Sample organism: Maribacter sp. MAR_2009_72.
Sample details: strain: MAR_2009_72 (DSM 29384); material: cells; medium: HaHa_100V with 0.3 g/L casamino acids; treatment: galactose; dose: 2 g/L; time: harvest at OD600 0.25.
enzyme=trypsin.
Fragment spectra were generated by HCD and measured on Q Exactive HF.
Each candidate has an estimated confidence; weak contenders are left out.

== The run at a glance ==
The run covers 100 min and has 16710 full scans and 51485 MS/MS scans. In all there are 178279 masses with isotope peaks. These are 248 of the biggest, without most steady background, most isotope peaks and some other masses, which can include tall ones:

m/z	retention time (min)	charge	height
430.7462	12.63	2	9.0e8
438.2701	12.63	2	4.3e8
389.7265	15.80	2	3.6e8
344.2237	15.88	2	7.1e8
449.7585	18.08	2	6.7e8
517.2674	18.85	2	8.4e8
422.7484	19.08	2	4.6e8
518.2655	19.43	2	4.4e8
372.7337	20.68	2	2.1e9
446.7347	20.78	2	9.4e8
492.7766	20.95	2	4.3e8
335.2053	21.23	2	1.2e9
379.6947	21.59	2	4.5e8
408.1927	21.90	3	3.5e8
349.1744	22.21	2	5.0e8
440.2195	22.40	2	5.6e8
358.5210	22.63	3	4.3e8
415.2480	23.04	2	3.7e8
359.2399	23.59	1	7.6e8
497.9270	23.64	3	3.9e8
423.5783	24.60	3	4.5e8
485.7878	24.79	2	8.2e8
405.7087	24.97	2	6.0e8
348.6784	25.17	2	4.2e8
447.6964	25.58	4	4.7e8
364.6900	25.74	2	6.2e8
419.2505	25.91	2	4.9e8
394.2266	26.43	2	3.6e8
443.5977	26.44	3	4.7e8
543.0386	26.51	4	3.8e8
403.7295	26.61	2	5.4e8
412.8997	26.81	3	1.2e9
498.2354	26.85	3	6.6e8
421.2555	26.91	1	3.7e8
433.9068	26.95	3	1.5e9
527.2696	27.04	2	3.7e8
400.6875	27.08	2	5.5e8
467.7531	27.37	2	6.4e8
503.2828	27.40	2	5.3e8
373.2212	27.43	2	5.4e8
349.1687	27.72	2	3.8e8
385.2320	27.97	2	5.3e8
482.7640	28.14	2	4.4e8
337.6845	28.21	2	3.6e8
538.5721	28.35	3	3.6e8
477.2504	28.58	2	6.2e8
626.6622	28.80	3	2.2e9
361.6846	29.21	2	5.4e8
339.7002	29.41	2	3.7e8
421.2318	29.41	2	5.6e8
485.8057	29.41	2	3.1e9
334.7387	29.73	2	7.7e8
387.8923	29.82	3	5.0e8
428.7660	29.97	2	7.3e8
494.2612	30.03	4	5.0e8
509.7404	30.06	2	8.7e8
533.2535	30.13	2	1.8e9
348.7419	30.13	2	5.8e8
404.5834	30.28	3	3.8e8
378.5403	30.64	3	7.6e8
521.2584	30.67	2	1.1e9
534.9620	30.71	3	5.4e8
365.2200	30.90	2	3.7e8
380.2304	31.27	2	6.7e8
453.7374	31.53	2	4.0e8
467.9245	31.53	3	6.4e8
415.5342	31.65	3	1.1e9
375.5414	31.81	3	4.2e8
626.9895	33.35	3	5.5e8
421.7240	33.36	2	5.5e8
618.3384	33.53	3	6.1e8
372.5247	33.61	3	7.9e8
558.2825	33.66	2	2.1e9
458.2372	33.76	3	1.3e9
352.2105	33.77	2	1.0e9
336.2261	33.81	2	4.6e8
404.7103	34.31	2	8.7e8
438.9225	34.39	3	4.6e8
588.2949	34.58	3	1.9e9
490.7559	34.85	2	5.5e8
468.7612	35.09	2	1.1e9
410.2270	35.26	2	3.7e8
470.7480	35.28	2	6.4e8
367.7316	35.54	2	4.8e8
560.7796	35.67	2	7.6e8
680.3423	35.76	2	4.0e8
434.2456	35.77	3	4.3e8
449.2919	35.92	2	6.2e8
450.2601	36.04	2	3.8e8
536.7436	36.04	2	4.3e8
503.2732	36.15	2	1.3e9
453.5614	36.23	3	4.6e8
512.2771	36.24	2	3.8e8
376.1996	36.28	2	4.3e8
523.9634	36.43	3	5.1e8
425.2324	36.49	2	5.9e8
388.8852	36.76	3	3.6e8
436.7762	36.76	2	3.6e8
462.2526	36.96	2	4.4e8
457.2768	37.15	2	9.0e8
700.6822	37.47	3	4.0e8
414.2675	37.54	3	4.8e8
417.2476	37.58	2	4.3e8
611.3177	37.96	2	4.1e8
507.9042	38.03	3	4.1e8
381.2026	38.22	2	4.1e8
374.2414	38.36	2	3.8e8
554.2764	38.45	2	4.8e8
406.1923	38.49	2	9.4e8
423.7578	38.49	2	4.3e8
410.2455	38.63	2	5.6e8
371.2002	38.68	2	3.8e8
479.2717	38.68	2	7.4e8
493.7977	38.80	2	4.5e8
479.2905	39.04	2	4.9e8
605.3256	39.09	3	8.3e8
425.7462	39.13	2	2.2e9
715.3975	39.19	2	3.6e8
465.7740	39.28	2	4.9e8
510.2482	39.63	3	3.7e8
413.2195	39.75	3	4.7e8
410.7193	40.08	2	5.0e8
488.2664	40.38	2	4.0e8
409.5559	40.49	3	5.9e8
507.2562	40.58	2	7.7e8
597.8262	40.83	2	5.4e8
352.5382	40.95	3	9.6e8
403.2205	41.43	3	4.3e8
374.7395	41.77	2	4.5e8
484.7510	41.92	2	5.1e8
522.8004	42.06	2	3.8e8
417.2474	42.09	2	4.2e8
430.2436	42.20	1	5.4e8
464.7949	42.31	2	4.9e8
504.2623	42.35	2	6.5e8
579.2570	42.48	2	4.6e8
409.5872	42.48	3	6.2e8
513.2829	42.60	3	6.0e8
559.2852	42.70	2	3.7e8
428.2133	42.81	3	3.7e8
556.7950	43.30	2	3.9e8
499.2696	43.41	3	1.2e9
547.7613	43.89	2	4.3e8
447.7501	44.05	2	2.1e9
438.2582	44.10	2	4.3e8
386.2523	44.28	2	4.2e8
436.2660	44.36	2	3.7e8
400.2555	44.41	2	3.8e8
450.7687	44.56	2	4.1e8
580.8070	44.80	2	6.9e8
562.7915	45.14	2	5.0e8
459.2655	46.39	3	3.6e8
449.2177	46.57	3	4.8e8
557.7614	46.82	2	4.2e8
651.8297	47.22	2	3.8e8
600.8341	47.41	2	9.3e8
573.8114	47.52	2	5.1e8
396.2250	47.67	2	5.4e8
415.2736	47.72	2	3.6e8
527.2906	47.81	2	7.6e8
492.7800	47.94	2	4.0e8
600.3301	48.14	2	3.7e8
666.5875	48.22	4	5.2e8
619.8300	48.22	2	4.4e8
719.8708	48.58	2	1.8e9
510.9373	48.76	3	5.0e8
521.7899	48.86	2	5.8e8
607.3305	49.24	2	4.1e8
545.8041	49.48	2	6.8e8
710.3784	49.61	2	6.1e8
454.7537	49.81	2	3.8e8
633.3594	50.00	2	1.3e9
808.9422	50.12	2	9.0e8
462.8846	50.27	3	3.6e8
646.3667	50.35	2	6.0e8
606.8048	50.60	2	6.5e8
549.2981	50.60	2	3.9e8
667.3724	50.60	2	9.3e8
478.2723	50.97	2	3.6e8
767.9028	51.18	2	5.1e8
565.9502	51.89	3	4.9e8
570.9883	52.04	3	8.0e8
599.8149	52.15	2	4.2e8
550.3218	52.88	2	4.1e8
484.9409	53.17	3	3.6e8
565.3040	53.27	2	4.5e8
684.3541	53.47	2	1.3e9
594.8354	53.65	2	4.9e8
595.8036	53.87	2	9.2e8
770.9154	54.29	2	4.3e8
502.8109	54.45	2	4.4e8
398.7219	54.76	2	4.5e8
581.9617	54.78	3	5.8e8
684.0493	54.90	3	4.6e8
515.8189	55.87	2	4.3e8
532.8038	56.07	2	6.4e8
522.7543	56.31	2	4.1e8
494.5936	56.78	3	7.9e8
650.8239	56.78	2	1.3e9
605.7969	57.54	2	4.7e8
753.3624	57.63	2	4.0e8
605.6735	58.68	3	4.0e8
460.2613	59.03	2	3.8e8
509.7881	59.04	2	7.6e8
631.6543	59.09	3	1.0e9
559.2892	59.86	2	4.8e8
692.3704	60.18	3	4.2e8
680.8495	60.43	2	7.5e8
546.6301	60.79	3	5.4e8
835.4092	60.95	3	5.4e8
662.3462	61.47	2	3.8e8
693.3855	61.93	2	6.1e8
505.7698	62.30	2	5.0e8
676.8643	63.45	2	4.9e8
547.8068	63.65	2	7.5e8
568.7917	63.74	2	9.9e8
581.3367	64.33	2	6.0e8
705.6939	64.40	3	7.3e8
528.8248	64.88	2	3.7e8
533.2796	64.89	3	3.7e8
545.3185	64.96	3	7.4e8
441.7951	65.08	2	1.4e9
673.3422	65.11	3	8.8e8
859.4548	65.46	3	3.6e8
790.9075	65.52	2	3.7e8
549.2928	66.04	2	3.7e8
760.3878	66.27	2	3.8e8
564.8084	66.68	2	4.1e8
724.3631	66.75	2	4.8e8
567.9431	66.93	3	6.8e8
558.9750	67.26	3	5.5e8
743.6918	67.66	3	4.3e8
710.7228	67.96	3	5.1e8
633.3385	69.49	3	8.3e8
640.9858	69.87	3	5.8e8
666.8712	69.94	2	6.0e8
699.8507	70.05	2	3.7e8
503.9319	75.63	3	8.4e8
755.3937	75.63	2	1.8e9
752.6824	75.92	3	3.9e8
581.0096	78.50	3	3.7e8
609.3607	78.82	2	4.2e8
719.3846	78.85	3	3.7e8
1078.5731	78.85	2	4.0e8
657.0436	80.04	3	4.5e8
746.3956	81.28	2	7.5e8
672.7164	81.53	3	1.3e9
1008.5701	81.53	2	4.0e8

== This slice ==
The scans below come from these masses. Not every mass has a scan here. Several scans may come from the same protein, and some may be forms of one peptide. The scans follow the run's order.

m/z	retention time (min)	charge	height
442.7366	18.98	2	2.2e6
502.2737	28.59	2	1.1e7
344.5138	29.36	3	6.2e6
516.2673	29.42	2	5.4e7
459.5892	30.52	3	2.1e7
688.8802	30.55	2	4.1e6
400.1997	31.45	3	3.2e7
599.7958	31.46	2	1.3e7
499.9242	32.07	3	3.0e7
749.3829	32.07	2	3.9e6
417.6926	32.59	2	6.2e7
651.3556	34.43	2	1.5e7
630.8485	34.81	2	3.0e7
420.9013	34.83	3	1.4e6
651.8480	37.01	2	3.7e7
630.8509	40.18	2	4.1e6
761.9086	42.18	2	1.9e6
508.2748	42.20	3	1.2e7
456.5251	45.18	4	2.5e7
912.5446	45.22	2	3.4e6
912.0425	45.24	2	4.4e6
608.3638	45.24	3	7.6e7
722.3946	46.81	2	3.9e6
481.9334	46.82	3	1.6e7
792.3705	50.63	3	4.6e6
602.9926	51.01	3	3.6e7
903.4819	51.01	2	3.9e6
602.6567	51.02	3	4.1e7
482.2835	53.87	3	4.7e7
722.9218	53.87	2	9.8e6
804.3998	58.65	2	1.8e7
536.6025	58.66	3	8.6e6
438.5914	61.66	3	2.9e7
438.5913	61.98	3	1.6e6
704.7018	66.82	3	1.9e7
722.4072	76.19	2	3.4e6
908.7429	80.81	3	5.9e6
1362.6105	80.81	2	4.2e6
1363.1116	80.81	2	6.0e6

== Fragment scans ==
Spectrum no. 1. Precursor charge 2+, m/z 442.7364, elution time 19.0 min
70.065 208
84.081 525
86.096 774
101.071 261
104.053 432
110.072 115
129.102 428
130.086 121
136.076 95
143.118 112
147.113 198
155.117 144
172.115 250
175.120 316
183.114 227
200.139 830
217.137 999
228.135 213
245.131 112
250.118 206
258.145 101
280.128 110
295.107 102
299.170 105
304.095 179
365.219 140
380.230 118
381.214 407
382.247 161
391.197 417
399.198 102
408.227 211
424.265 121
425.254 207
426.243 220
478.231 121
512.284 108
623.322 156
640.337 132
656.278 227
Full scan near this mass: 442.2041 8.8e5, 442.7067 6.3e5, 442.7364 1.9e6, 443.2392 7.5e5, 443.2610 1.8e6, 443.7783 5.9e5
Matched peaks: y1+ +K 147.11, y3+ +HD 399.20, y4+ +I 512.28, y5+ +Q 640.34, b2+ +MI 245.13, b5+ +QIH 623.32, y1-H2O+ 129.10, y1-NH3+ 130.09, a2+ 217.14, immonium K-NH3 84.08, immonium L/I 86.10, immonium Q 101.07, immonium M 104.05, immonium H 110.07
Possible identities:
#1 MIQIHDK 50%
#2 MIQLHDK 50%

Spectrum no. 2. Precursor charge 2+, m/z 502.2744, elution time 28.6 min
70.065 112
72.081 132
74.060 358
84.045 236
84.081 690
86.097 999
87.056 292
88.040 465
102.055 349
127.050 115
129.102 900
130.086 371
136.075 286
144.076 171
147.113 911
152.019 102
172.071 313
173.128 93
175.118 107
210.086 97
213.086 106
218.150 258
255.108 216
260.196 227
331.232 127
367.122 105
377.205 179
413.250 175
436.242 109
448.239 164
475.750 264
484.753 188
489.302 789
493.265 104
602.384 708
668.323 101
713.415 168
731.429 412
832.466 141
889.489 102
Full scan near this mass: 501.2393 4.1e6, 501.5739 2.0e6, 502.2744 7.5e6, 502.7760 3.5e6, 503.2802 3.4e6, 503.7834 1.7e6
Matched peaks: y1+ +K 147.11, y2+ +A 218.15, y3+ +L 331.23, y5+ +GT 489.30, y6+ +L 602.38, y7+ +E 731.43, y8+ +T 832.47, y9+ +G 889.49, b2+ +NG 172.07, y1-H2O+ 129.10, y1-NH3+ 130.09, y7-H2O+ 713.42, y9-H2O++ 436.24, b3-H2O+ 255.11, a1+ 87.06, a2+ 144.08, precursor-H2O++ 493.27, immonium T 74.06, immonium E-H2O 84.05, immonium K-NH3 84.08, immonium L/I 86.10, immonium E 102.06
Possible identities:
#1 NGTELGTLAK 99%

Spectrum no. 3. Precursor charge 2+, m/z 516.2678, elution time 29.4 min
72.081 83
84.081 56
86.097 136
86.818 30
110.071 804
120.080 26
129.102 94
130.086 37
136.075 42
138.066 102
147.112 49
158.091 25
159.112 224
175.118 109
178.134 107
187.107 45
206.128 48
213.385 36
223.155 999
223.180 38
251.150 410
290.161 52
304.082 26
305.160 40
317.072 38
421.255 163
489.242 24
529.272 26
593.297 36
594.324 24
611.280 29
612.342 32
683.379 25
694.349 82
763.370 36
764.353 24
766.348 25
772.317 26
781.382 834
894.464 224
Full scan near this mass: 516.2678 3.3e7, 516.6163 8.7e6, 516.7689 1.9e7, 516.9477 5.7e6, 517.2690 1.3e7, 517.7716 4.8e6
Matched peaks: y1+ +R 175.12, y3+ +VF 421.26, y5+ +GD 593.30, y6+ +T 694.35, y7+ +S 781.38, y8+ +I 894.46, b2+ +HI 251.15, b6+ 611.28, y1-NH3+ 158.09, y2-NH3+ 305.16, y7-H2O+ 763.37, y7-NH3+ 764.35, a2+ 223.16, immonium V 72.08, immonium L/I 86.10, immonium H 110.07, immonium F 120.08
Possible identities:
#1 HISTGDVFR 99%

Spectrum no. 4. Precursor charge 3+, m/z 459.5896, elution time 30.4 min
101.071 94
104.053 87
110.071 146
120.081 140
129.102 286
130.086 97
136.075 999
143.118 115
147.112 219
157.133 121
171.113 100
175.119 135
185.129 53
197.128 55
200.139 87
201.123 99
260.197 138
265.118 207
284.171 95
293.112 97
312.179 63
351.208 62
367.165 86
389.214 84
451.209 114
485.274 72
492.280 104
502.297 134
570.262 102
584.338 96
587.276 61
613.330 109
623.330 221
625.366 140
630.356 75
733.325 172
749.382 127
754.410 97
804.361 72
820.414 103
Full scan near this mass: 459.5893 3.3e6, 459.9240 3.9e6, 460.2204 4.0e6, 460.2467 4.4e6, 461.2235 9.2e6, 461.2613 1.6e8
Matched peaks: y1+ +K 147.11, y3+ +NQ 389.21, y4+ +L 502.30, y5+ +Q 630.36, b4+ 485.27, b5+ +V 584.34, y1-H2O+ 129.10, y1-NH3+ 130.09, y5-NH3+ 613.33, a2+ 200.14, immonium Q 101.07, immonium Y 136.08
Possible identities:
#1 NLKEVYQLNQK 99%

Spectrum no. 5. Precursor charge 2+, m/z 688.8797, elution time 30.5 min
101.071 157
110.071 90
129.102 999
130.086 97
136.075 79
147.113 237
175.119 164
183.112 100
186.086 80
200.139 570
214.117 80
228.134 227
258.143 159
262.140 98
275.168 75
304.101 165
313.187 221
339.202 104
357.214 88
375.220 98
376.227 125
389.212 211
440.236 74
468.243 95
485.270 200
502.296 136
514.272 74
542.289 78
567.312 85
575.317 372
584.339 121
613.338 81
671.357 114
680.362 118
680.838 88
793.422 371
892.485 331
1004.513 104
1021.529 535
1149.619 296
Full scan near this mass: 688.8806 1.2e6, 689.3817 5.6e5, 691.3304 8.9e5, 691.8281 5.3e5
Same neutral mass as scan 4, in a different charge state and at about the same time. The peaks in common include scan 4's b4+, b5+, y1+, y3+ and y4+.
Matched peaks: y1+ +K 147.11, y2+ +Q 275.17, y3+ +N 389.21, y4+ +L 502.30, y6+ +YQ 793.42, y7+ +V 892.49, y8+ +E 1021.53, y9+ +K 1149.62, y9++ 575.32, b2+ +NL 228.13, b4+ +KE 485.27, b5+ +V 584.34, y1-H2O+ 129.10, y1-NH3+ 130.09, y2-NH3+ 258.14, y5-NH3+ 613.34, y8-NH3+ 1004.51, b3-NH3+ 339.20, b4-NH3+ 468.24, b5-NH3+ 567.31, a2+ 200.14, precursor-NH3++ 680.36, internal KEV 357.21, immonium Q 101.07, immonium Y 136.08
Possible identities:
#1 NLKEVYQLNQK 99%

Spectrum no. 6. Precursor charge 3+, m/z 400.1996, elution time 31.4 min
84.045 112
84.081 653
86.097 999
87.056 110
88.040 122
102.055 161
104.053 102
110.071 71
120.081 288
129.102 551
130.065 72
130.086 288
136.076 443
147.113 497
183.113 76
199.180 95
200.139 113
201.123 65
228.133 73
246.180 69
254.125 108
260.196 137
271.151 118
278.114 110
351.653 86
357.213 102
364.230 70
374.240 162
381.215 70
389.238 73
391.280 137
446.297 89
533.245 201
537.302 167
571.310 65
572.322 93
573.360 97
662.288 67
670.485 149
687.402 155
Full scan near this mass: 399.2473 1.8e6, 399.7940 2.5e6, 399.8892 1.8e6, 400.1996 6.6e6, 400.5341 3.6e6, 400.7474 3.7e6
Matched peaks: y1+ +K 147.11, y2+ +I 260.20, y3+ +N 374.24, y4+ +Y 537.30, b2+ +NR 271.15, b4+ +FD 533.25, b5+ +E 662.29, y1-H2O+ 129.10, y1-NH3+ 130.09, y3-NH3+ 357.21, b2-NH3+ 254.13, a1+ 87.06, internal NI-CO 200.14, internal NI 228.13, internal YN 278.11, immonium E-H2O 84.05, immonium K-NH3 84.08, immonium L/I 86.10, immonium D 88.04, immonium E 102.06, immonium F 120.08, immonium Y 136.08
Possible identities:
#1 NRFDEYNIK 85%
#2 NRFDEYNLK 15%

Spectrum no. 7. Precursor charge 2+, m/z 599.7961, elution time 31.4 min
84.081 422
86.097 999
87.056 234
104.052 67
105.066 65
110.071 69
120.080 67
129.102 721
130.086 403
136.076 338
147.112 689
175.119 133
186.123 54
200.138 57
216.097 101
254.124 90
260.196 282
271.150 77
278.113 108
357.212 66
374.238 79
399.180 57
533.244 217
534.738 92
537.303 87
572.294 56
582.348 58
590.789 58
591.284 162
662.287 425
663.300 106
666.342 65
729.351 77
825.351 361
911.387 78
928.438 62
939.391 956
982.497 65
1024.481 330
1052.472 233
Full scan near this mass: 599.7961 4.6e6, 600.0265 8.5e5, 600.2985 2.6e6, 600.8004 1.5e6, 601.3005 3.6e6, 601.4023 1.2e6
The same neutral mass as scan 6, at another charge and at about the same time. The peaks in common include scan 6's b2+, b4+, b5+, y1+, y2+, y3+ and y4+.
Matched peaks: y1+ +K 147.11, y2+ +I 260.20, y3+ +N 374.24, y4+ +Y 537.30, y5+ +E 666.34, y7+ +FD 928.44, b2+ +NR 271.15, b4+ +FD 533.24, b5+ +E 662.29, b6+ +Y 825.35, b7+ +N 939.39, b8+ +I 1052.47, y1-H2O+ 129.10, y1-NH3+ 130.09, y3-NH3+ 357.21, b2-NH3+ 254.12, a1+ 87.06, a8+ 1024.48, precursor-H2O++ 590.79, precursor-NH3++ 591.28, internal YN 278.11, immonium K-NH3 84.08, immonium L/I 86.10, immonium F 120.08, immonium Y 136.08
Possible identities:
#1 NRFDEYNIK 85%
#2 NRFDEYNLK 15%

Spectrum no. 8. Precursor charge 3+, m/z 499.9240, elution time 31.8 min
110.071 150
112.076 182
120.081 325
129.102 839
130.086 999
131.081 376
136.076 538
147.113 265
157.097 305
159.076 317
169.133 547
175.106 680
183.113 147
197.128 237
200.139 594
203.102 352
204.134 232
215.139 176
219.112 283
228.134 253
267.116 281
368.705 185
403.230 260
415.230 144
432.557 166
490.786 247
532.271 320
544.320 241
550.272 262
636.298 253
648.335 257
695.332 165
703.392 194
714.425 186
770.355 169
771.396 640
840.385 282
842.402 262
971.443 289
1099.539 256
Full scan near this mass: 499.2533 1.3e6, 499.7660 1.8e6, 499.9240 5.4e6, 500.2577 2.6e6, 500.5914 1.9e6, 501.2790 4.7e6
Matched peaks: y1+ +K 147.11, y2+ +G 204.13, y4+ +AQ 403.23, y5+ +E 532.27, y6+ +Y 695.33, y7+ +F 842.40, y8+ +E 971.44, y9+ +K 1099.54, y9++ 550.27, y11++ +PV 648.34, y11+++ 432.56, b2+ +TT 203.10, y1-H2O+ 129.10, y1-NH3+ 130.09, a2+ 175.11, internal PV-CO 169.13, internal PV 197.13, immonium F 120.08, immonium Y 136.08
Possible identities:
#1 TTPVKEFYEAQGK 99%

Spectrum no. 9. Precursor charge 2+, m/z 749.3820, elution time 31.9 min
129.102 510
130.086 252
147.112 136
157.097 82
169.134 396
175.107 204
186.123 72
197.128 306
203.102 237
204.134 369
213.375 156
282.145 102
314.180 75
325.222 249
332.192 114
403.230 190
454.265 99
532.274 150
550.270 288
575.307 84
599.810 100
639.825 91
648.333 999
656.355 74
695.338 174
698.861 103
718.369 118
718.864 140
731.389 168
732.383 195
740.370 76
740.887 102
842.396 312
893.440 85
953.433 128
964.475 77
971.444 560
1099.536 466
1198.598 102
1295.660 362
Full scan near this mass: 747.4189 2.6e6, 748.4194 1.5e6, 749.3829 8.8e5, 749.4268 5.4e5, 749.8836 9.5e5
Same neutral mass as scan 8, in a different charge state and at about the same time. Recurring here: scan 8's y4+, y5+, y6+, y7+, y8+, y9+, y9++ and y11++.
Matched peaks: y1+ +K 147.11, y2+ +G 204.13, y3+ +Q 332.19, y4+ +A 403.23, y5+ +E 532.27, y6+ +Y 695.34, y7+ +F 842.40, y8+ +E 971.44, y9+ +K 1099.54, y9++ 550.27, y10+ +V 1198.60, y10++ 599.81, y11+ +P 1295.66, y11++ 648.33, y12++ +T 698.86, b2+ +TT 203.10, b6+ 656.36, y1-H2O+ 129.10, y1-NH3+ 130.09, y2-H2O+ 186.12, y3-H2O+ 314.18, y8-H2O+ 953.43, y11-NH3++ 639.83, b3-H2O+ 282.15, a2+ 175.11, precursor-H2O++ 740.37, internal PV-CO 169.13, internal PV 197.13, internal PVK 325.22, internal PVKE 454.27
Possible identities:
#1 TTPVKEFYEAQGK 99%

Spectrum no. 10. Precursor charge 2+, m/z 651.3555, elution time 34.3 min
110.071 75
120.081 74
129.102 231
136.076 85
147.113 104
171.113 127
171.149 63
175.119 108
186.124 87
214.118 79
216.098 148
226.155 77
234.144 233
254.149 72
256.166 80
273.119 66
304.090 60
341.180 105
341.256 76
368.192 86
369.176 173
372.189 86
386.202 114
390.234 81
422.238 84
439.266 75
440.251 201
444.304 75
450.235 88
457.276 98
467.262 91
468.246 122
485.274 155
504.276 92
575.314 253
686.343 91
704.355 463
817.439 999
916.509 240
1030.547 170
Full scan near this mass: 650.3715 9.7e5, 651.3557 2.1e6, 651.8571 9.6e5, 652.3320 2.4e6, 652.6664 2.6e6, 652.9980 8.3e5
Matched peaks: y1+ +K 147.11, y2+ +S 234.14, y4+ +GV 390.23, y5+ +N 504.28, y6+ +A 575.31, y7+ +E 704.36, y8+ +I 817.44, y9+ +V 916.51, y10+ +N 1030.55, b2+ +LG 171.11, b4+ +TN 386.20, b5+ +V 485.27, y1-H2O+ 129.10, y7-H2O+ 686.34, b3-H2O+ 254.15, b4-H2O+ 368.19, b4-NH3+ 369.18, b5-H2O+ 467.26, b5-NH3+ 468.25, a5+ 457.28, internal NV-CO 186.12, internal NV 214.12, internal TN 216.10, internal GTN 273.12, internal GTNV 372.19
Possible identities:
#1 LGTNVIEANGVSK 99%

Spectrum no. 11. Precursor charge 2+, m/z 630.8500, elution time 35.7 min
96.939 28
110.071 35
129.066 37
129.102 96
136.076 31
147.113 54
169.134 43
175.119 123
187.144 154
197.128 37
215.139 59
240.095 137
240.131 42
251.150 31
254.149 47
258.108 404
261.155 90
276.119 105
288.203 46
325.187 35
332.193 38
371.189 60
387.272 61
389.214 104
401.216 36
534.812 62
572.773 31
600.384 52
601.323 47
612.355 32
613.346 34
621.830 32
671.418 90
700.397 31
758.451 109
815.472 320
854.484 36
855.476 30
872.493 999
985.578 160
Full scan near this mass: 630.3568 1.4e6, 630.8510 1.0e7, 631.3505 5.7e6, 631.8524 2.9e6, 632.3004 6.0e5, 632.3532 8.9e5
Matched peaks: y1+ +R 175.12, y2+ +I 288.20, y3+ +V 387.27, y5+ +NV 600.38, y6+ +A 671.42, y7+ +S 758.45, y8+ +G 815.47, y9+ +G 872.49, y10+ +L 985.58, b3+ +SST 276.12, y9-H2O+ 854.48, y11-H2O++ 534.81, b3-H2O+ 258.11, b4-H2O+ 371.19, internal TL-CO 187.14, internal TL-H2O 197.13, internal TL 215.14
Possible identities:
#1 SSTLGGSANVVIR 99%

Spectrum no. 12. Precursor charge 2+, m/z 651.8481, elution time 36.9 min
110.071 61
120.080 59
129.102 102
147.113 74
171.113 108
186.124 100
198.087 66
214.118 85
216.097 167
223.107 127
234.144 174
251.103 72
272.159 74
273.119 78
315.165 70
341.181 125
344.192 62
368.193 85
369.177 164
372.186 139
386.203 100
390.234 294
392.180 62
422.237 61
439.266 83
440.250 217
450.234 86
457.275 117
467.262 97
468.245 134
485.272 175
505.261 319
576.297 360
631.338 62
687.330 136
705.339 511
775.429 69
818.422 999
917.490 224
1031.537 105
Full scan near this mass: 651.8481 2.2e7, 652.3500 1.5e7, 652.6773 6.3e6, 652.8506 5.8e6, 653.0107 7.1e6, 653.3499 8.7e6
Against scan 10, this peptide measures about 0.99 Da heavier. The peaks in common include scan 10's b2+, b4+, b5+, y1+, y2+ and y4+. Shifted by that mass: scan 10's y5+ to 505.26, y6+ to 576.30, y7+ to 705.34, y8+ to 818.42, y9+ to 917.49.
Matched peaks: y1+ +K 147.11, y2+ +S 234.14, y4+ +GV 390.23, y5+ +N(deam) 505.26, y6+ +A 576.30, y7+ +E 705.34, y8+ +I 818.42, y9+ +V 917.49, y10+ +N 1031.54, b2+ +LG 171.11, b3+ +T 272.16, b4+ +N 386.20, b5+ +V 485.27, y1-H2O+ 129.10, y7-H2O+ 687.33, b4-H2O+ 368.19, b4-NH3+ 369.18, b5-H2O+ 467.26, b5-NH3+ 468.25, a5+ 457.28, internal NV-CO 186.12, internal TN-H2O 198.09, internal NV 214.12, internal TN 216.10, internal GTN 273.12, internal TNV 315.17, internal GTNV 372.19
Possible identities:
#1 LGTNVIEAN(deam)GVSK 99%

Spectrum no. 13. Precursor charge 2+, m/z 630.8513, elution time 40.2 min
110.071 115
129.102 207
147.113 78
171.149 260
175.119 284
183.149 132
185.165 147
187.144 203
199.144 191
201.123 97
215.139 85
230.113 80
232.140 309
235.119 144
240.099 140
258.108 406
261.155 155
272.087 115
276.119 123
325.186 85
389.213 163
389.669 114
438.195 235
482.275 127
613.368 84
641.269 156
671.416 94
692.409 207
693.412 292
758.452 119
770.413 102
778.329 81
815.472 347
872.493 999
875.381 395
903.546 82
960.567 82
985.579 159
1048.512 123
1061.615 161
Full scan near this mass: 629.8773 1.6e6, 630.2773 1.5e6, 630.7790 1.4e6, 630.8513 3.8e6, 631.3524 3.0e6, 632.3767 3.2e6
Same precursor as scan 11, but 5 min later. The peaks in common include scan 11's b3+, y1+, y6+, y7+, y8+, y9+ and y10+.
Matched peaks: y1+ +R 175.12, y6+ 671.42, y7+ +S 758.45, y8+ +G 815.47, y9+ +G 872.49, y10+ +L 985.58, b3+ +SST 276.12, b3-H2O+ 258.11
Possible identities:
#1 SSTLGGSANVVIR 99%

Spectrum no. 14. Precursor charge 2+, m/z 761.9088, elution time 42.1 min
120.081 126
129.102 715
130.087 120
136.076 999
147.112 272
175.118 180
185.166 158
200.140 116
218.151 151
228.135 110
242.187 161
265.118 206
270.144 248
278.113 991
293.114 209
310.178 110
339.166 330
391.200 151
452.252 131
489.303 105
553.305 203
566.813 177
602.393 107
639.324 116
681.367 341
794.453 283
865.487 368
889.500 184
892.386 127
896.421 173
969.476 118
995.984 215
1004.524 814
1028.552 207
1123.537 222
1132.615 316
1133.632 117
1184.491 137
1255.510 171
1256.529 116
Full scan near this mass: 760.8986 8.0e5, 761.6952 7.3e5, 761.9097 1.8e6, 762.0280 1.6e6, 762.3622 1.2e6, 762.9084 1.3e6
Against scan 2, this peptide measures about 519.27 Da heavier. The peaks in common include that scan's y1+, y2+, y5+, y6+ and y9+.
Matched peaks: y1+ +K 147.11, y2+ +A 218.15, y5+ +GTL 489.30, y6+ +L 602.39, y9+ +GTE 889.50, y10+ +N(deam) 1004.52, y11+ +K 1132.62, y11++ 566.81, b2+ +YN 278.11, b3+ +I 391.20, y1-H2O+ 129.10, y1-NH3+ 130.09, y2-H2O+ 200.14, internal NI 228.14, internal IK 242.19, immonium Y 136.08
Possible identities:
#1 YNIKN(deam)GTELGTLAK 99%

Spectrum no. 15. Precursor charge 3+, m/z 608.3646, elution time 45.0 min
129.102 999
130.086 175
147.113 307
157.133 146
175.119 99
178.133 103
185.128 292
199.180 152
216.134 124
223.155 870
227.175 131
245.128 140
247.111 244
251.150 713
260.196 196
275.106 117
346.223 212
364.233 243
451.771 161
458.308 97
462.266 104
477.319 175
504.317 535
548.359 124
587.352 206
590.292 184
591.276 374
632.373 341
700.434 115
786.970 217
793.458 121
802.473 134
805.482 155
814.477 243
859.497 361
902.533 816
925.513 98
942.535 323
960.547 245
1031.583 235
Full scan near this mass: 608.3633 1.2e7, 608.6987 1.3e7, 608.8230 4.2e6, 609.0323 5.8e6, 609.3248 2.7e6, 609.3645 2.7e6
Matched peaks: y1+ +K 147.11, y2+ +I 260.20, y4+ +PF 504.32, y7+ +STL 805.48, y8+ +P 902.53, y8++ 451.77, y15++ 786.97, b2+ +HI 251.15, b3+ +I 364.23, b4+ +I 477.32, b5+ +A 548.36, b8+ +TGS 793.46, y1-H2O+ 129.10, y1-NH3+ 130.09, y6-H2O+ 700.43, b3-H2O+ 346.22, a2+ 223.16, internal IA-CO 157.13, internal IA 185.13, internal II-CO 199.18, internal SK 216.13, internal II 227.18, internal PF 245.13
Possible identities:
#1 HIIIATGSKPSTLPFIK 99%

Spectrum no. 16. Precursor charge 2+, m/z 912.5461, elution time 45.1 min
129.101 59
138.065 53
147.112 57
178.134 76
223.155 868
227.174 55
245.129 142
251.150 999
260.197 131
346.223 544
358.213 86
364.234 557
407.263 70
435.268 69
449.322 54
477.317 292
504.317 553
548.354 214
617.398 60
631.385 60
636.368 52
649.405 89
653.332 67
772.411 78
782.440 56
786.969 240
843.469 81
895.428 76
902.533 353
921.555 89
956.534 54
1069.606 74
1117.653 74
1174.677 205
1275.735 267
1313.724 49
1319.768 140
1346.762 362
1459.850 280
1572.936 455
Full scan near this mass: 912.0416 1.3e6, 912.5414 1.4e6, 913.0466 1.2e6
Matched peaks: y1+ +K 147.11, y2+ +I 260.20, y3+ +F 407.26, y4+ +P 504.32, y5+ +L 617.40, y8+ +PST 902.53, y10+ +SK 1117.65, y11+ +G 1174.68, y12+ +T 1275.74, y13+ +A 1346.76, y14+ +I 1459.85, y15+ +I 1572.94, y15++ 786.97, b2+ +HI 251.15, b3+ +I 364.23, b4+ +I 477.32, b5+ +A 548.35, b6+ +T 649.41, b9+ +GSK 921.56, b13+ 1319.77, b15++ +PF 782.44, y1-H2O+ 129.10, b3-H2O+ 346.22, b6-H2O+ 631.39, a2+ 223.16, a4+ 449.32, internal II 227.17, internal PF 245.13, internal LPF 358.21
Possible identities:
#1 HIIIATGSKPSTLPFIK at M+1 99%

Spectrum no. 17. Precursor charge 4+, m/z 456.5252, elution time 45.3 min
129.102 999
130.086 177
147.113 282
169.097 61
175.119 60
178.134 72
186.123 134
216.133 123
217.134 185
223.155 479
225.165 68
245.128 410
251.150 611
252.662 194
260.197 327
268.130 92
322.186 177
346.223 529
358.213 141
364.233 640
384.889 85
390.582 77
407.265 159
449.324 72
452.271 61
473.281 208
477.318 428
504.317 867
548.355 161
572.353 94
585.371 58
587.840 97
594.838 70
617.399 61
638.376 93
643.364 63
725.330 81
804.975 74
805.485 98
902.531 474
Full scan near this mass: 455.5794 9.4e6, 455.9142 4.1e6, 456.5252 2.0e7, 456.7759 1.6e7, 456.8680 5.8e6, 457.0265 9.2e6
Same neutral mass as scan 15, in a different charge state and at about the same time. Shared peaks include scan 15's b3+, b4+, b5+, y1+, y2+, y4+, y7+ and y8+.
Matched peaks: y1+ +K 147.11, y2+ +I 260.20, y3+ +F 407.27, y4+ +P 504.32, y4++ 252.66, y5+ +L 617.40, y7+ +ST 805.49, y8+ +P 902.53, y11++ +GSK 587.84, b2+ +HI 251.15, b3+ +I 364.23, b4+ +I 477.32, b5+ +A 548.36, y1-H2O+ 129.10, y1-NH3+ 130.09, b3-H2O+ 346.22, b12-H2O++ 594.84, a2+ 223.16, a4+ 449.32, precursor-NH3++++ 452.27, internal SK 216.13, internal PF-CO 217.13, internal PF 245.13, internal LPF 358.21
Possible identities:
#1 HIIIATGSKPSTLPFIK 99%

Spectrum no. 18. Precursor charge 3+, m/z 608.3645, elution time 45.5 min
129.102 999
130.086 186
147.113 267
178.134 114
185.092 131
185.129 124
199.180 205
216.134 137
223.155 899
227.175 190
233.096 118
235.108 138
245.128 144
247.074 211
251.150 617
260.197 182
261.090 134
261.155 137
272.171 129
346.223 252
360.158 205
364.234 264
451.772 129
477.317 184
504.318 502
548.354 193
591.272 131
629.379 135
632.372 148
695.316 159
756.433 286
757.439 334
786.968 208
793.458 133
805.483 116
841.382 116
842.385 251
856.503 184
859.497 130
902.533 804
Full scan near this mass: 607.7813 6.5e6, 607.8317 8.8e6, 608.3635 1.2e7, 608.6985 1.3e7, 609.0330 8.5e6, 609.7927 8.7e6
The same neutral mass as scan 17, at another charge and at about the same time. Shared peaks include that scan's b3+, b4+, b5+, y1+, y2+, y4+, y7+ and y8+.
Matched peaks: y1+ +K 147.11, y2+ +I 260.20, y4+ +PF 504.32, y7+ +STL 805.48, y8+ +P 902.53, y8++ 451.77, y15++ 786.97, b2+ +HI 251.15, b3+ +I 364.23, b4+ +I 477.32, b5+ +A 548.35, b8+ +TGS 793.46, y1-H2O+ 129.10, y1-NH3+ 130.09, b3-H2O+ 346.22, a2+ 223.16, internal PS 185.09, internal IA 185.13, internal II-CO 199.18, internal SK 216.13, internal II 227.18, internal PF 245.13
Possible identities:
#1 HIIIATGSKPSTLPFIK 99%

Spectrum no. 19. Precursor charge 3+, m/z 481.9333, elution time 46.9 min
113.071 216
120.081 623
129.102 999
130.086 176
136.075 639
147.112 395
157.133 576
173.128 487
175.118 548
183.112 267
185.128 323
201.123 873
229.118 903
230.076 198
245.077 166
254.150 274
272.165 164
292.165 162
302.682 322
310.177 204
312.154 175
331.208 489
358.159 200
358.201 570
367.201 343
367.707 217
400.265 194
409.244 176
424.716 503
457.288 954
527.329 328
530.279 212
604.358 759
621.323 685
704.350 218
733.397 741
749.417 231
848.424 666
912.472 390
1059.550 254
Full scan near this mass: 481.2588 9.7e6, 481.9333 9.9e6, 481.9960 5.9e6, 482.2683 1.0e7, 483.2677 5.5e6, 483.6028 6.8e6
Matched peaks: y1+ +K 147.11, y2+ +Y 310.18, y3+ +V 409.24, y5+ +PD 621.32, y6+ +K 749.42, y7+ +Y 912.47, y8+ +F 1059.55, y8++ 530.28, b2+ +IA 185.13, y1-H2O+ 129.10, y1-NH3+ 130.09, y2-H2O+ 292.17, b3-H2O+ 254.15, a2+ 157.13, internal PDV 312.15, immonium F 120.08, immonium Y 136.08
Possible identities:
#1 IASLFYKPDVYK 99%

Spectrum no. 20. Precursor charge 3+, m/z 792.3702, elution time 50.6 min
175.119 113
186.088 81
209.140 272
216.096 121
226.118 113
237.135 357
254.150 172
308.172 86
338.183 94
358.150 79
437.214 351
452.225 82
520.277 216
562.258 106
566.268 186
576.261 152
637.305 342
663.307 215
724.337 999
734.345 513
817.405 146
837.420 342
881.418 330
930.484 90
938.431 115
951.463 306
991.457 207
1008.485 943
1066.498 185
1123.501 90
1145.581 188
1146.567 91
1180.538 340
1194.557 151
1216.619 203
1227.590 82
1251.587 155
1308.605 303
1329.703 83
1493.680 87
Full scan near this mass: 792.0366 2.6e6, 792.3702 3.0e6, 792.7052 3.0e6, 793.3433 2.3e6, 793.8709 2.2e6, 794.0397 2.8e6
Matched peaks: y1+ +R 175.12, y2+ +Y 338.18, y3+ +N 452.23, y4+ +N 566.27, y5+ +A 637.31, y6+ +S 724.34, y7+ +L 837.42, y8+ +N 951.46, y9+ +G 1008.49, y10+ +W 1194.56, y11+ +G 1251.59, y12+ +G 1308.61, y14+ +GQ 1493.68, b2+ +HV 237.14, b3+ +A 308.17, b4+ +E 437.21, b6+ +PE 663.31, b7+ +A 734.35, b8+ +F 881.42, b9+ +G 938.43, b10+ +Q 1066.50, b11++ +G 562.26, b12+ +G 1180.54, y9-NH3+ 991.46, a2+ 209.14, internal GQ 186.09, internal WGN 358.15
Possible identities:
#1 HVAEPEAFGQGGWGNLSANNYR at M+1 99%

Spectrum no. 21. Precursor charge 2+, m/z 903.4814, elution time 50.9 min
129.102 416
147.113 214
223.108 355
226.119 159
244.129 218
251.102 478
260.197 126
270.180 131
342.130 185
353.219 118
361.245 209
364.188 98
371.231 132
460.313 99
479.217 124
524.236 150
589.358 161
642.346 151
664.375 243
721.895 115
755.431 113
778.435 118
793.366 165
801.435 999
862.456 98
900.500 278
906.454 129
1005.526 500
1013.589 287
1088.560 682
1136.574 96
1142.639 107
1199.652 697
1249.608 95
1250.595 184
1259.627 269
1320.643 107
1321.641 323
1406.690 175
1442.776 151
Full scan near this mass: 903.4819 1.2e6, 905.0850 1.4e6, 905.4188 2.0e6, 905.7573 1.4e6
Matched peaks: y1+ +K 147.11, y2+ +I 260.20, y3+ +T 361.25, y4+ +V 460.31, y5+ +E 589.36, y7+ +PD 801.44, y8+ +V 900.50, y9+ +L 1013.59, y10+ +E 1142.64, y11+ +G 1199.65, y12++ +K 664.38, y13+ +D 1442.78, y13++ 721.90, y14++ +I 778.44, b2+ +SY 251.10, b3+ +I 364.19, b4+ +D 479.22, b7+ +KGE 793.37, b8+ +L 906.45, b9+ +V 1005.53, y1-H2O+ 129.10, a2+ 223.11, internal DK 244.13, internal PDE 342.13
Possible identities:
#1 SYIDKGELVPDEVTIK 99%
Further peaks fit a co-eluting peptide: IGVMFGNPETTTGGNALK (2+, m/z 903.96): b3+ 270.18, y11+ 1088.56, y13+ 1259.63, y14+ 1406.69

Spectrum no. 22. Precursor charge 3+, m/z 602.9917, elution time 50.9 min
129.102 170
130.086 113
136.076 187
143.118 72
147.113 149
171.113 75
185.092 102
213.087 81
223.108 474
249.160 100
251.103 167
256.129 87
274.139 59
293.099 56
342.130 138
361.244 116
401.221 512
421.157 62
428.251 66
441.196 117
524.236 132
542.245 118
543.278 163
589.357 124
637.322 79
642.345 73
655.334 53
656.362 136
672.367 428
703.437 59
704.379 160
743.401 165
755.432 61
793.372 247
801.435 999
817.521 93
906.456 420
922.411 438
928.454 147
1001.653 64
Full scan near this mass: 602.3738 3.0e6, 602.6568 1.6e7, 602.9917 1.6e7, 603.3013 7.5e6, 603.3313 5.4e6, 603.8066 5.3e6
Matched peaks: y1+ +K 147.11, y3+ +TI 361.24, y5+ +EV 589.36, y6+ +D 704.38, y7+ +P 801.44, y7++ 401.22, b2+ +SY 251.10, b7+ 793.37, b8+ +L 906.46, y1-H2O+ 129.10, y1-NH3+ 130.09, b10-NH3++ 543.28, a2+ 223.11, internal PD-CO 185.09, internal PD 213.09, internal PDE 342.13, internal KGEL 428.25, internal VPDE 441.20, internal PDEVT 542.25, internal PDEVTI 655.33, immonium Y 136.08
Possible identities:
#1 SYIDKGELVPDEVTIK at M+1 99%

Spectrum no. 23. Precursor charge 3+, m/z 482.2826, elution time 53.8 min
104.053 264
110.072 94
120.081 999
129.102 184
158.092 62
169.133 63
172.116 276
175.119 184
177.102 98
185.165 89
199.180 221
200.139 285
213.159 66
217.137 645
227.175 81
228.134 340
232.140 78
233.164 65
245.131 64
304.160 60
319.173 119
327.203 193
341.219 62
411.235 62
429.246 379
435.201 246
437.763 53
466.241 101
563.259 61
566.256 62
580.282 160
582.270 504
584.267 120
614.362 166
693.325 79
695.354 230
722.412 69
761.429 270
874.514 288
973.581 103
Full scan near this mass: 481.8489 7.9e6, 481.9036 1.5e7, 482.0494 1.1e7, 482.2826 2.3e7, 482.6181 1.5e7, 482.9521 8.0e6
Matched peaks: y5+ 429.25, y7+ +GK 614.36, y8+ +F 761.43, y9+ +L 874.51, y9++ 437.76, y10+ +V 973.58, b2+ +MI 245.13, y1-H2O+ 129.10, a2+ 217.14, internal LV-CO 185.17, internal IN-CO 200.14, internal LV 213.16, internal IN 228.13, internal NLV 327.20, internal INL 341.22, immonium M 104.05, immonium F 120.08
Possible identities:
#1 MINLVLFGKPGAGK 90%

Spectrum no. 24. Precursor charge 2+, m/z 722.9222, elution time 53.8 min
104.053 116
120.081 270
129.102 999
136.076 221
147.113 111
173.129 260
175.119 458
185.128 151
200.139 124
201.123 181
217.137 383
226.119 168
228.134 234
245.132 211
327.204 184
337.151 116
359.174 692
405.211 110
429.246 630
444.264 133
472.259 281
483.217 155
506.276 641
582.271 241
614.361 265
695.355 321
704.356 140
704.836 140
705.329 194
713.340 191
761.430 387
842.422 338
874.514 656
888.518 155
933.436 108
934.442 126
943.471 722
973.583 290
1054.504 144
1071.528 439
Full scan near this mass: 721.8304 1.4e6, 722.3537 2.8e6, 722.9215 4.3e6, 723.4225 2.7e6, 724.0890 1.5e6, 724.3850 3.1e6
Same neutral mass as scan 23, in a different charge state and at about the same time. The peaks in common include that scan's b2+, y5+, y7+, y8+, y9+ and y10+.
Matched peaks: y1+ +K 147.11, y5+ 429.25, y7+ +GK 614.36, y8+ +F 761.43, y9+ +L 874.51, y10+ +V 973.58, b2+ +MI 245.13, b3+ +N 359.17, b4+ +L 472.26, y1-H2O+ 129.10, a2+ 217.14, a4+ 444.26, internal PGA 226.12, internal NLV 327.20, immonium M 104.05, immonium F 120.08
Possible identities:
#1 MINLVLFGKPGAGK 99%

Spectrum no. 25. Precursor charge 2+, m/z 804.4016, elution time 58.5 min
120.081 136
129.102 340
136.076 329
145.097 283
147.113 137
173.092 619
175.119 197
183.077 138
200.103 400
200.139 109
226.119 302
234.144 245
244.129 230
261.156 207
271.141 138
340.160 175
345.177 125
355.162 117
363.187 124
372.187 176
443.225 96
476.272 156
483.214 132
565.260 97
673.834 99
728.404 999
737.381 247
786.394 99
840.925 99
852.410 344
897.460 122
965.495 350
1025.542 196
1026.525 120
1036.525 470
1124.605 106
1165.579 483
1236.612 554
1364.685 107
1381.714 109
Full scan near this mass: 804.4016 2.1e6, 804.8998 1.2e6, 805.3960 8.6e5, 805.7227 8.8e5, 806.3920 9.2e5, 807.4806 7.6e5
Matched peaks: y1+ +K 147.11, y2+ +S 234.14, y3+ +E 363.19, y4+ +L 476.27, y6+ +NF 737.38, y7+ +D 852.41, y8+ +L 965.50, y9+ +A 1036.53, y10+ +E 1165.58, y11+ +A 1236.61, b2+ +TA 173.09, b3+ +A 244.13, b4+ +Q 372.19, b5+ +A 443.23, y1-H2O+ 129.10, y3-H2O+ 345.18, y12-H2O++ 673.83, b3-H2O+ 226.12, b4-NH3+ 355.16, a2+ 145.10, internal AQ 200.10, internal AAQ 271.14, immonium F 120.08
Possible identities:
#1 TAAQAEALDNFLESK 99%

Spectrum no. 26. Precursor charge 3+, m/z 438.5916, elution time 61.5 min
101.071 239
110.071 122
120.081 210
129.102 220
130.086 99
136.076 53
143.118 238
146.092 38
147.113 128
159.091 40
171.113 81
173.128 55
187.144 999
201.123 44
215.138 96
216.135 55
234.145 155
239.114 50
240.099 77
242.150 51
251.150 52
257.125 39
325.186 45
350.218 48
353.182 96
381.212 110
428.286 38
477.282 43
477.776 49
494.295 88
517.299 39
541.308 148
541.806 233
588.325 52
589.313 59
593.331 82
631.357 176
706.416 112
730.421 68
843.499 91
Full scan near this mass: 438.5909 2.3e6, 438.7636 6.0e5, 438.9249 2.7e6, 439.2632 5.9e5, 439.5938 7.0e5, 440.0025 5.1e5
Matched peaks: y1+ +K 147.11, y2+ +S 234.15, y3+ +F 381.21, y4+ +L 494.30, y5+ +H 631.36, y6+ +V 730.42, y7+ +L 843.50, b2+ +TL 215.14, y1-H2O+ 129.10, y1-NH3+ 130.09, y2-H2O+ 216.14, y8-H2O++ 477.28, y8-NH3++ 477.78, y9-H2O++ 541.31, y9-NH3++ 541.81, b3-H2O+ 325.19, a2+ 187.14, internal LQ 242.15, internal HL 251.15, internal QQ 257.13, internal LVH 350.22, immonium Q 101.07, immonium H 110.07, immonium F 120.08
Possible identities:
#1 TLQQLVHLFSK 99%

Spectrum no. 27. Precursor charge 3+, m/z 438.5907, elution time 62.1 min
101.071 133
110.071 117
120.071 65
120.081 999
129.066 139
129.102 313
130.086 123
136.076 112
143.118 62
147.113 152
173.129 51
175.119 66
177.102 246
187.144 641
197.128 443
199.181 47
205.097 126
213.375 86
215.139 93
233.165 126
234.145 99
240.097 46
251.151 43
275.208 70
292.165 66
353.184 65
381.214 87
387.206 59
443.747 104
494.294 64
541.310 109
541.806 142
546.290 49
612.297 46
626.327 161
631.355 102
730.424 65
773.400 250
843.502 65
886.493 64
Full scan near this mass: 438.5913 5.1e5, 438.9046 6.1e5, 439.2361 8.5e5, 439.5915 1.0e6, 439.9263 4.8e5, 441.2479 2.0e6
The same precursor as scan 26. Recurring here: scan 26's b2+, y1+, y2+, y3+, y4+, y5+, y6+ and y7+.
Matched peaks: y1+ +K 147.11, y2+ +S 234.15, y3+ +F 381.21, y4+ +L 494.29, y5+ +H 631.36, y6+ +V 730.42, y7+ +L 843.50, b2+ +TL 215.14, y1-H2O+ 129.10, y1-NH3+ 130.09, y9-H2O++ 541.31, y9-NH3++ 541.81, b2-H2O+ 197.13, a2+ 187.14, internal HL 251.15, immonium Q 101.07, immonium H 110.07, immonium F 120.08
Possible identities:
#1 TLQQLVHLFSK 99%

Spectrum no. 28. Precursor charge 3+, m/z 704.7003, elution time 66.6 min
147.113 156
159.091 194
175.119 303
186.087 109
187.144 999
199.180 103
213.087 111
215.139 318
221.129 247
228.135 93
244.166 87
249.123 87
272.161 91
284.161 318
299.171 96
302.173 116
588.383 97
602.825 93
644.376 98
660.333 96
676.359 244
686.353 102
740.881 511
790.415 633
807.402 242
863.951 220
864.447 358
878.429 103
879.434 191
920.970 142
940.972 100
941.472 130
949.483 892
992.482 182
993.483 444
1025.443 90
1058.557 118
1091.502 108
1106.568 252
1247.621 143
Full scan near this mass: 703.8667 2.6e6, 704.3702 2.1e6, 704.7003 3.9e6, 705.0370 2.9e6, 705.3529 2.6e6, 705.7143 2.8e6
Matched peaks: y1+ +R 175.12, y6+ 644.38, y11++ 602.83, y12++ +F 676.36, y13++ +E 740.88, y14++ +V 790.42, y15++ +F 863.95, y16++ +N 920.97, y17++ +G 949.48, b2+ +TL 215.14, b3+ +G 272.16, y17-NH3++ 940.97, a2+ 187.14, a3+ 244.17, internal PVS 284.16, y15++ iso1 864.45, y17-NH3++ iso1 941.47
Possible identities:
#1 TLGNFVEFFGAERPVSVSR 99%
Further peaks fit a co-eluting peptide: STLLNAFLNEER (2+, m/z 703.87): b3+ 302.17, y5+ 660.33, y6+ 807.40, y8+ 992.48

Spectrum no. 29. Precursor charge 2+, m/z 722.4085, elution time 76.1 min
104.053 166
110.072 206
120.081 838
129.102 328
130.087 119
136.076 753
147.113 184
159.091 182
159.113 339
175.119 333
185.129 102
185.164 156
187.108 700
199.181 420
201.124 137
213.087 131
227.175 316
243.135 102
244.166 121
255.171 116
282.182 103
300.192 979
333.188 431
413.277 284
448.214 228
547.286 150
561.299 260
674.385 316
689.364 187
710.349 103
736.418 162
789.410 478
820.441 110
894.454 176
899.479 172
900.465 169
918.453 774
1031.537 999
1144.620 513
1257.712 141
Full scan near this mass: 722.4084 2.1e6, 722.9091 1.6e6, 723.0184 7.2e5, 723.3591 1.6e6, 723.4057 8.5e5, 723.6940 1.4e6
Matched peaks: y1+ +R 175.12, y3+ +TG 333.19, y4+ +D 448.21, y5+ +I 561.30, y6+ +I 674.39, y7+ +D 789.41, y8+ +E 918.45, y9+ +L 1031.54, y10+ +I 1144.62, y11+ +I 1257.71, b2+ +SV 187.11, b3+ +I 300.19, b4+ +I 413.28, b3-H2O+ 282.18, a2+ 159.11, internal II-CO 199.18, internal II 227.18, internal LE 243.14
Possible identities:
#1 SVIILEDIIDTGR 99%

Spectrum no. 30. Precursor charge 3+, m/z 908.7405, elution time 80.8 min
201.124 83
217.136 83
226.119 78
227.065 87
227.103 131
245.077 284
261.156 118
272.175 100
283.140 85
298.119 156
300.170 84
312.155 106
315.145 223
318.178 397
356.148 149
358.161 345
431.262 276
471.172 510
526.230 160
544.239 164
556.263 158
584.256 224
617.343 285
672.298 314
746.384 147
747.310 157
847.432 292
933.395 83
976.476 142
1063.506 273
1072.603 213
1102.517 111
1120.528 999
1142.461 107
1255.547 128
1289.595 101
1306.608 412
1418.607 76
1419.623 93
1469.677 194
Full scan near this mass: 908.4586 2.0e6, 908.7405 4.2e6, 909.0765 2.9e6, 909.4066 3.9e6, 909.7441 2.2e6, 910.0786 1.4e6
Matched peaks: y2+ +NK 261.16, y3+ +G 318.18, y4+ +L 431.26, y5+ +W 617.34, y6+ +E 746.38, y7+ +T 847.43, y8+ +E 976.48, y9+ +S 1063.51, y10+ +G 1120.53, y11+ +W 1306.61, y12+ +Y 1469.68, b2+ +ED 245.08, b3+ +I 358.16, b4+ +W 544.24, b5+ +Q 672.30, b9+ 1142.46, b10+ +I 1255.55, b11+ +Y 1418.61, y10-H2O+ 1102.52, b2-H2O+ 227.07, b4-H2O+ 526.23, internal QP 226.12, internal PE 227.10, internal IW-CO 272.18, internal IW 300.17, internal WQ 315.15, internal PEE 356.15, internal PEED 471.17, internal PEEDI 584.26
Possible identities:
#1 EDIWQPEEDIYWGSETEWLGNK 99%

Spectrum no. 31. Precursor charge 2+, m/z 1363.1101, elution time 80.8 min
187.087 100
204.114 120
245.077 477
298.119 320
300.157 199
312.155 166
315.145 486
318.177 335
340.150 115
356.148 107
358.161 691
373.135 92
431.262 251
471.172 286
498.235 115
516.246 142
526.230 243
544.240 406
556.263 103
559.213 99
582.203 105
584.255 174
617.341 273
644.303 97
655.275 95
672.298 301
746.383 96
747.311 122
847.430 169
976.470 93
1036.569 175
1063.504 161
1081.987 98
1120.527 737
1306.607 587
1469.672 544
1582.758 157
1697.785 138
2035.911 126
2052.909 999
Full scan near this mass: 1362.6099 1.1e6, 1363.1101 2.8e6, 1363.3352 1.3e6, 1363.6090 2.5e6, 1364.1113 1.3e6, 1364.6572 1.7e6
Matched peaks: y3+ +GNK 318.18, y4+ +L 431.26, y5+ +W 617.34, y6+ +E 746.38, y7+ +T 847.43, y8+ +E 976.47, y9+ +S 1063.50, y10+ +G 1120.53, y11+ +W 1306.61, y12+ +Y 1469.67, y13+ +I 1582.76, y14+ +D 1697.79, y17+ +PEE 2052.91, b2+ +ED 245.08, b3+ +I 358.16, b4+ +W 544.24, b5+ +Q 672.30, y18-H2O++ 1081.99, b3-H2O+ 340.15, b4-H2O+ 526.23, b5-NH3+ 655.28, a4+ 516.25, a5+ 644.30, internal WQ 315.15, internal PEE 356.15, internal PEED 471.17, internal PEEDI 584.26
Possible identities:
#1 EDIWQPEEDIYWGSETEWLGNK at M+1 99%

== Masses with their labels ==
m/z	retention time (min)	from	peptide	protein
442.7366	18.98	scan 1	MIQIHDK (I or L uncertain)	adk
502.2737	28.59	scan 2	NGTELGTLAK	adk
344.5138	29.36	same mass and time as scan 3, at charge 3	HISTGDVFR	adk
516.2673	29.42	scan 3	HISTGDVFR	adk
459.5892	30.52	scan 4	NLKEVYQLNQK	adk
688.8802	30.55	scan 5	NLKEVYQLNQK	adk
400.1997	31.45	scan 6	NRFDEYNIK	a variant or close relative of adk
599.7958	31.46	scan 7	NRFDEYNIK	a variant or close relative of adk
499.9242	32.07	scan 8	TTPVKEFYEAQGK	adk
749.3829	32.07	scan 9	TTPVKEFYEAQGK	adk
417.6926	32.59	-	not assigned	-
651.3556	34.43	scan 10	LGTNVIEANGVSK	-
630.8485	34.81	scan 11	SSTLGGSANVVIR	-
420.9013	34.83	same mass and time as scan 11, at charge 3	SSTLGGSANVVIR	-
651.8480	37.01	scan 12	LGTNVIEAN(deam)GVSK	-
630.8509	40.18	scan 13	SSTLGGSANVVIR	-
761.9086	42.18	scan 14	YNIKN(deam)GTELGTLAK	a variant or close relative of adk
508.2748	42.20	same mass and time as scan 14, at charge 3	YNIKN(deam)GTELGTLAK	a variant or close relative of adk
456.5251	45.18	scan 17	HIIIATGSKPSTLPFIK	-
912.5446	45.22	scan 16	HIIIATGSKPSTLPFIK at M+1	-
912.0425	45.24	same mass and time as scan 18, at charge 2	HIIIATGSKPSTLPFIK	-
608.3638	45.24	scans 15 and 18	HIIIATGSKPSTLPFIK	-
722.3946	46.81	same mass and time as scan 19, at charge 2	IASLFYKPDVYK	adk
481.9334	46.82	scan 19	IASLFYKPDVYK	adk
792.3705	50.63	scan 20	HVAEPEAFGQGGWGNLSANNYR at M+1	-
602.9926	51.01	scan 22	SYIDKGELVPDEVTIK at M+1	adk
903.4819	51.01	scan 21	SYIDKGELVPDEVTIK	adk
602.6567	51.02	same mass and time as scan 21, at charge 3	SYIDKGELVPDEVTIK	adk
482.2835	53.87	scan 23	MINLVLFGKPGAGK	adk
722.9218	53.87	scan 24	MINLVLFGKPGAGK	adk
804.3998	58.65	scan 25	TAAQAEALDNFLESK	adk
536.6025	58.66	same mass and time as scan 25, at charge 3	TAAQAEALDNFLESK	adk
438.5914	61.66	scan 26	TLQQLVHLFSK	adk
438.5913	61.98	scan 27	TLQQLVHLFSK	adk
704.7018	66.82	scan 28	TLGNFVEFFGAERPVSVSR	-
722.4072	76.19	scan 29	SVIILEDIIDTGR	adk
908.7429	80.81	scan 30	EDIWQPEEDIYWGSETEWLGNK	-
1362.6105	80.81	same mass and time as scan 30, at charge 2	EDIWQPEEDIYWGSETEWLGNK	-
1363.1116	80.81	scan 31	EDIWQPEEDIYWGSETEWLGNK at M+1	-

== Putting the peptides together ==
- Scans 1, 2, 3, 4, 5, 6, 7, 8, 9, 14, 19, 21, 22, 23, 24, 25, 26, 27 and 29: 13 peptides of Adenylate kinase (adk, A0A1H4N3L5, Maribacter dokdonensis) or of its close relatives.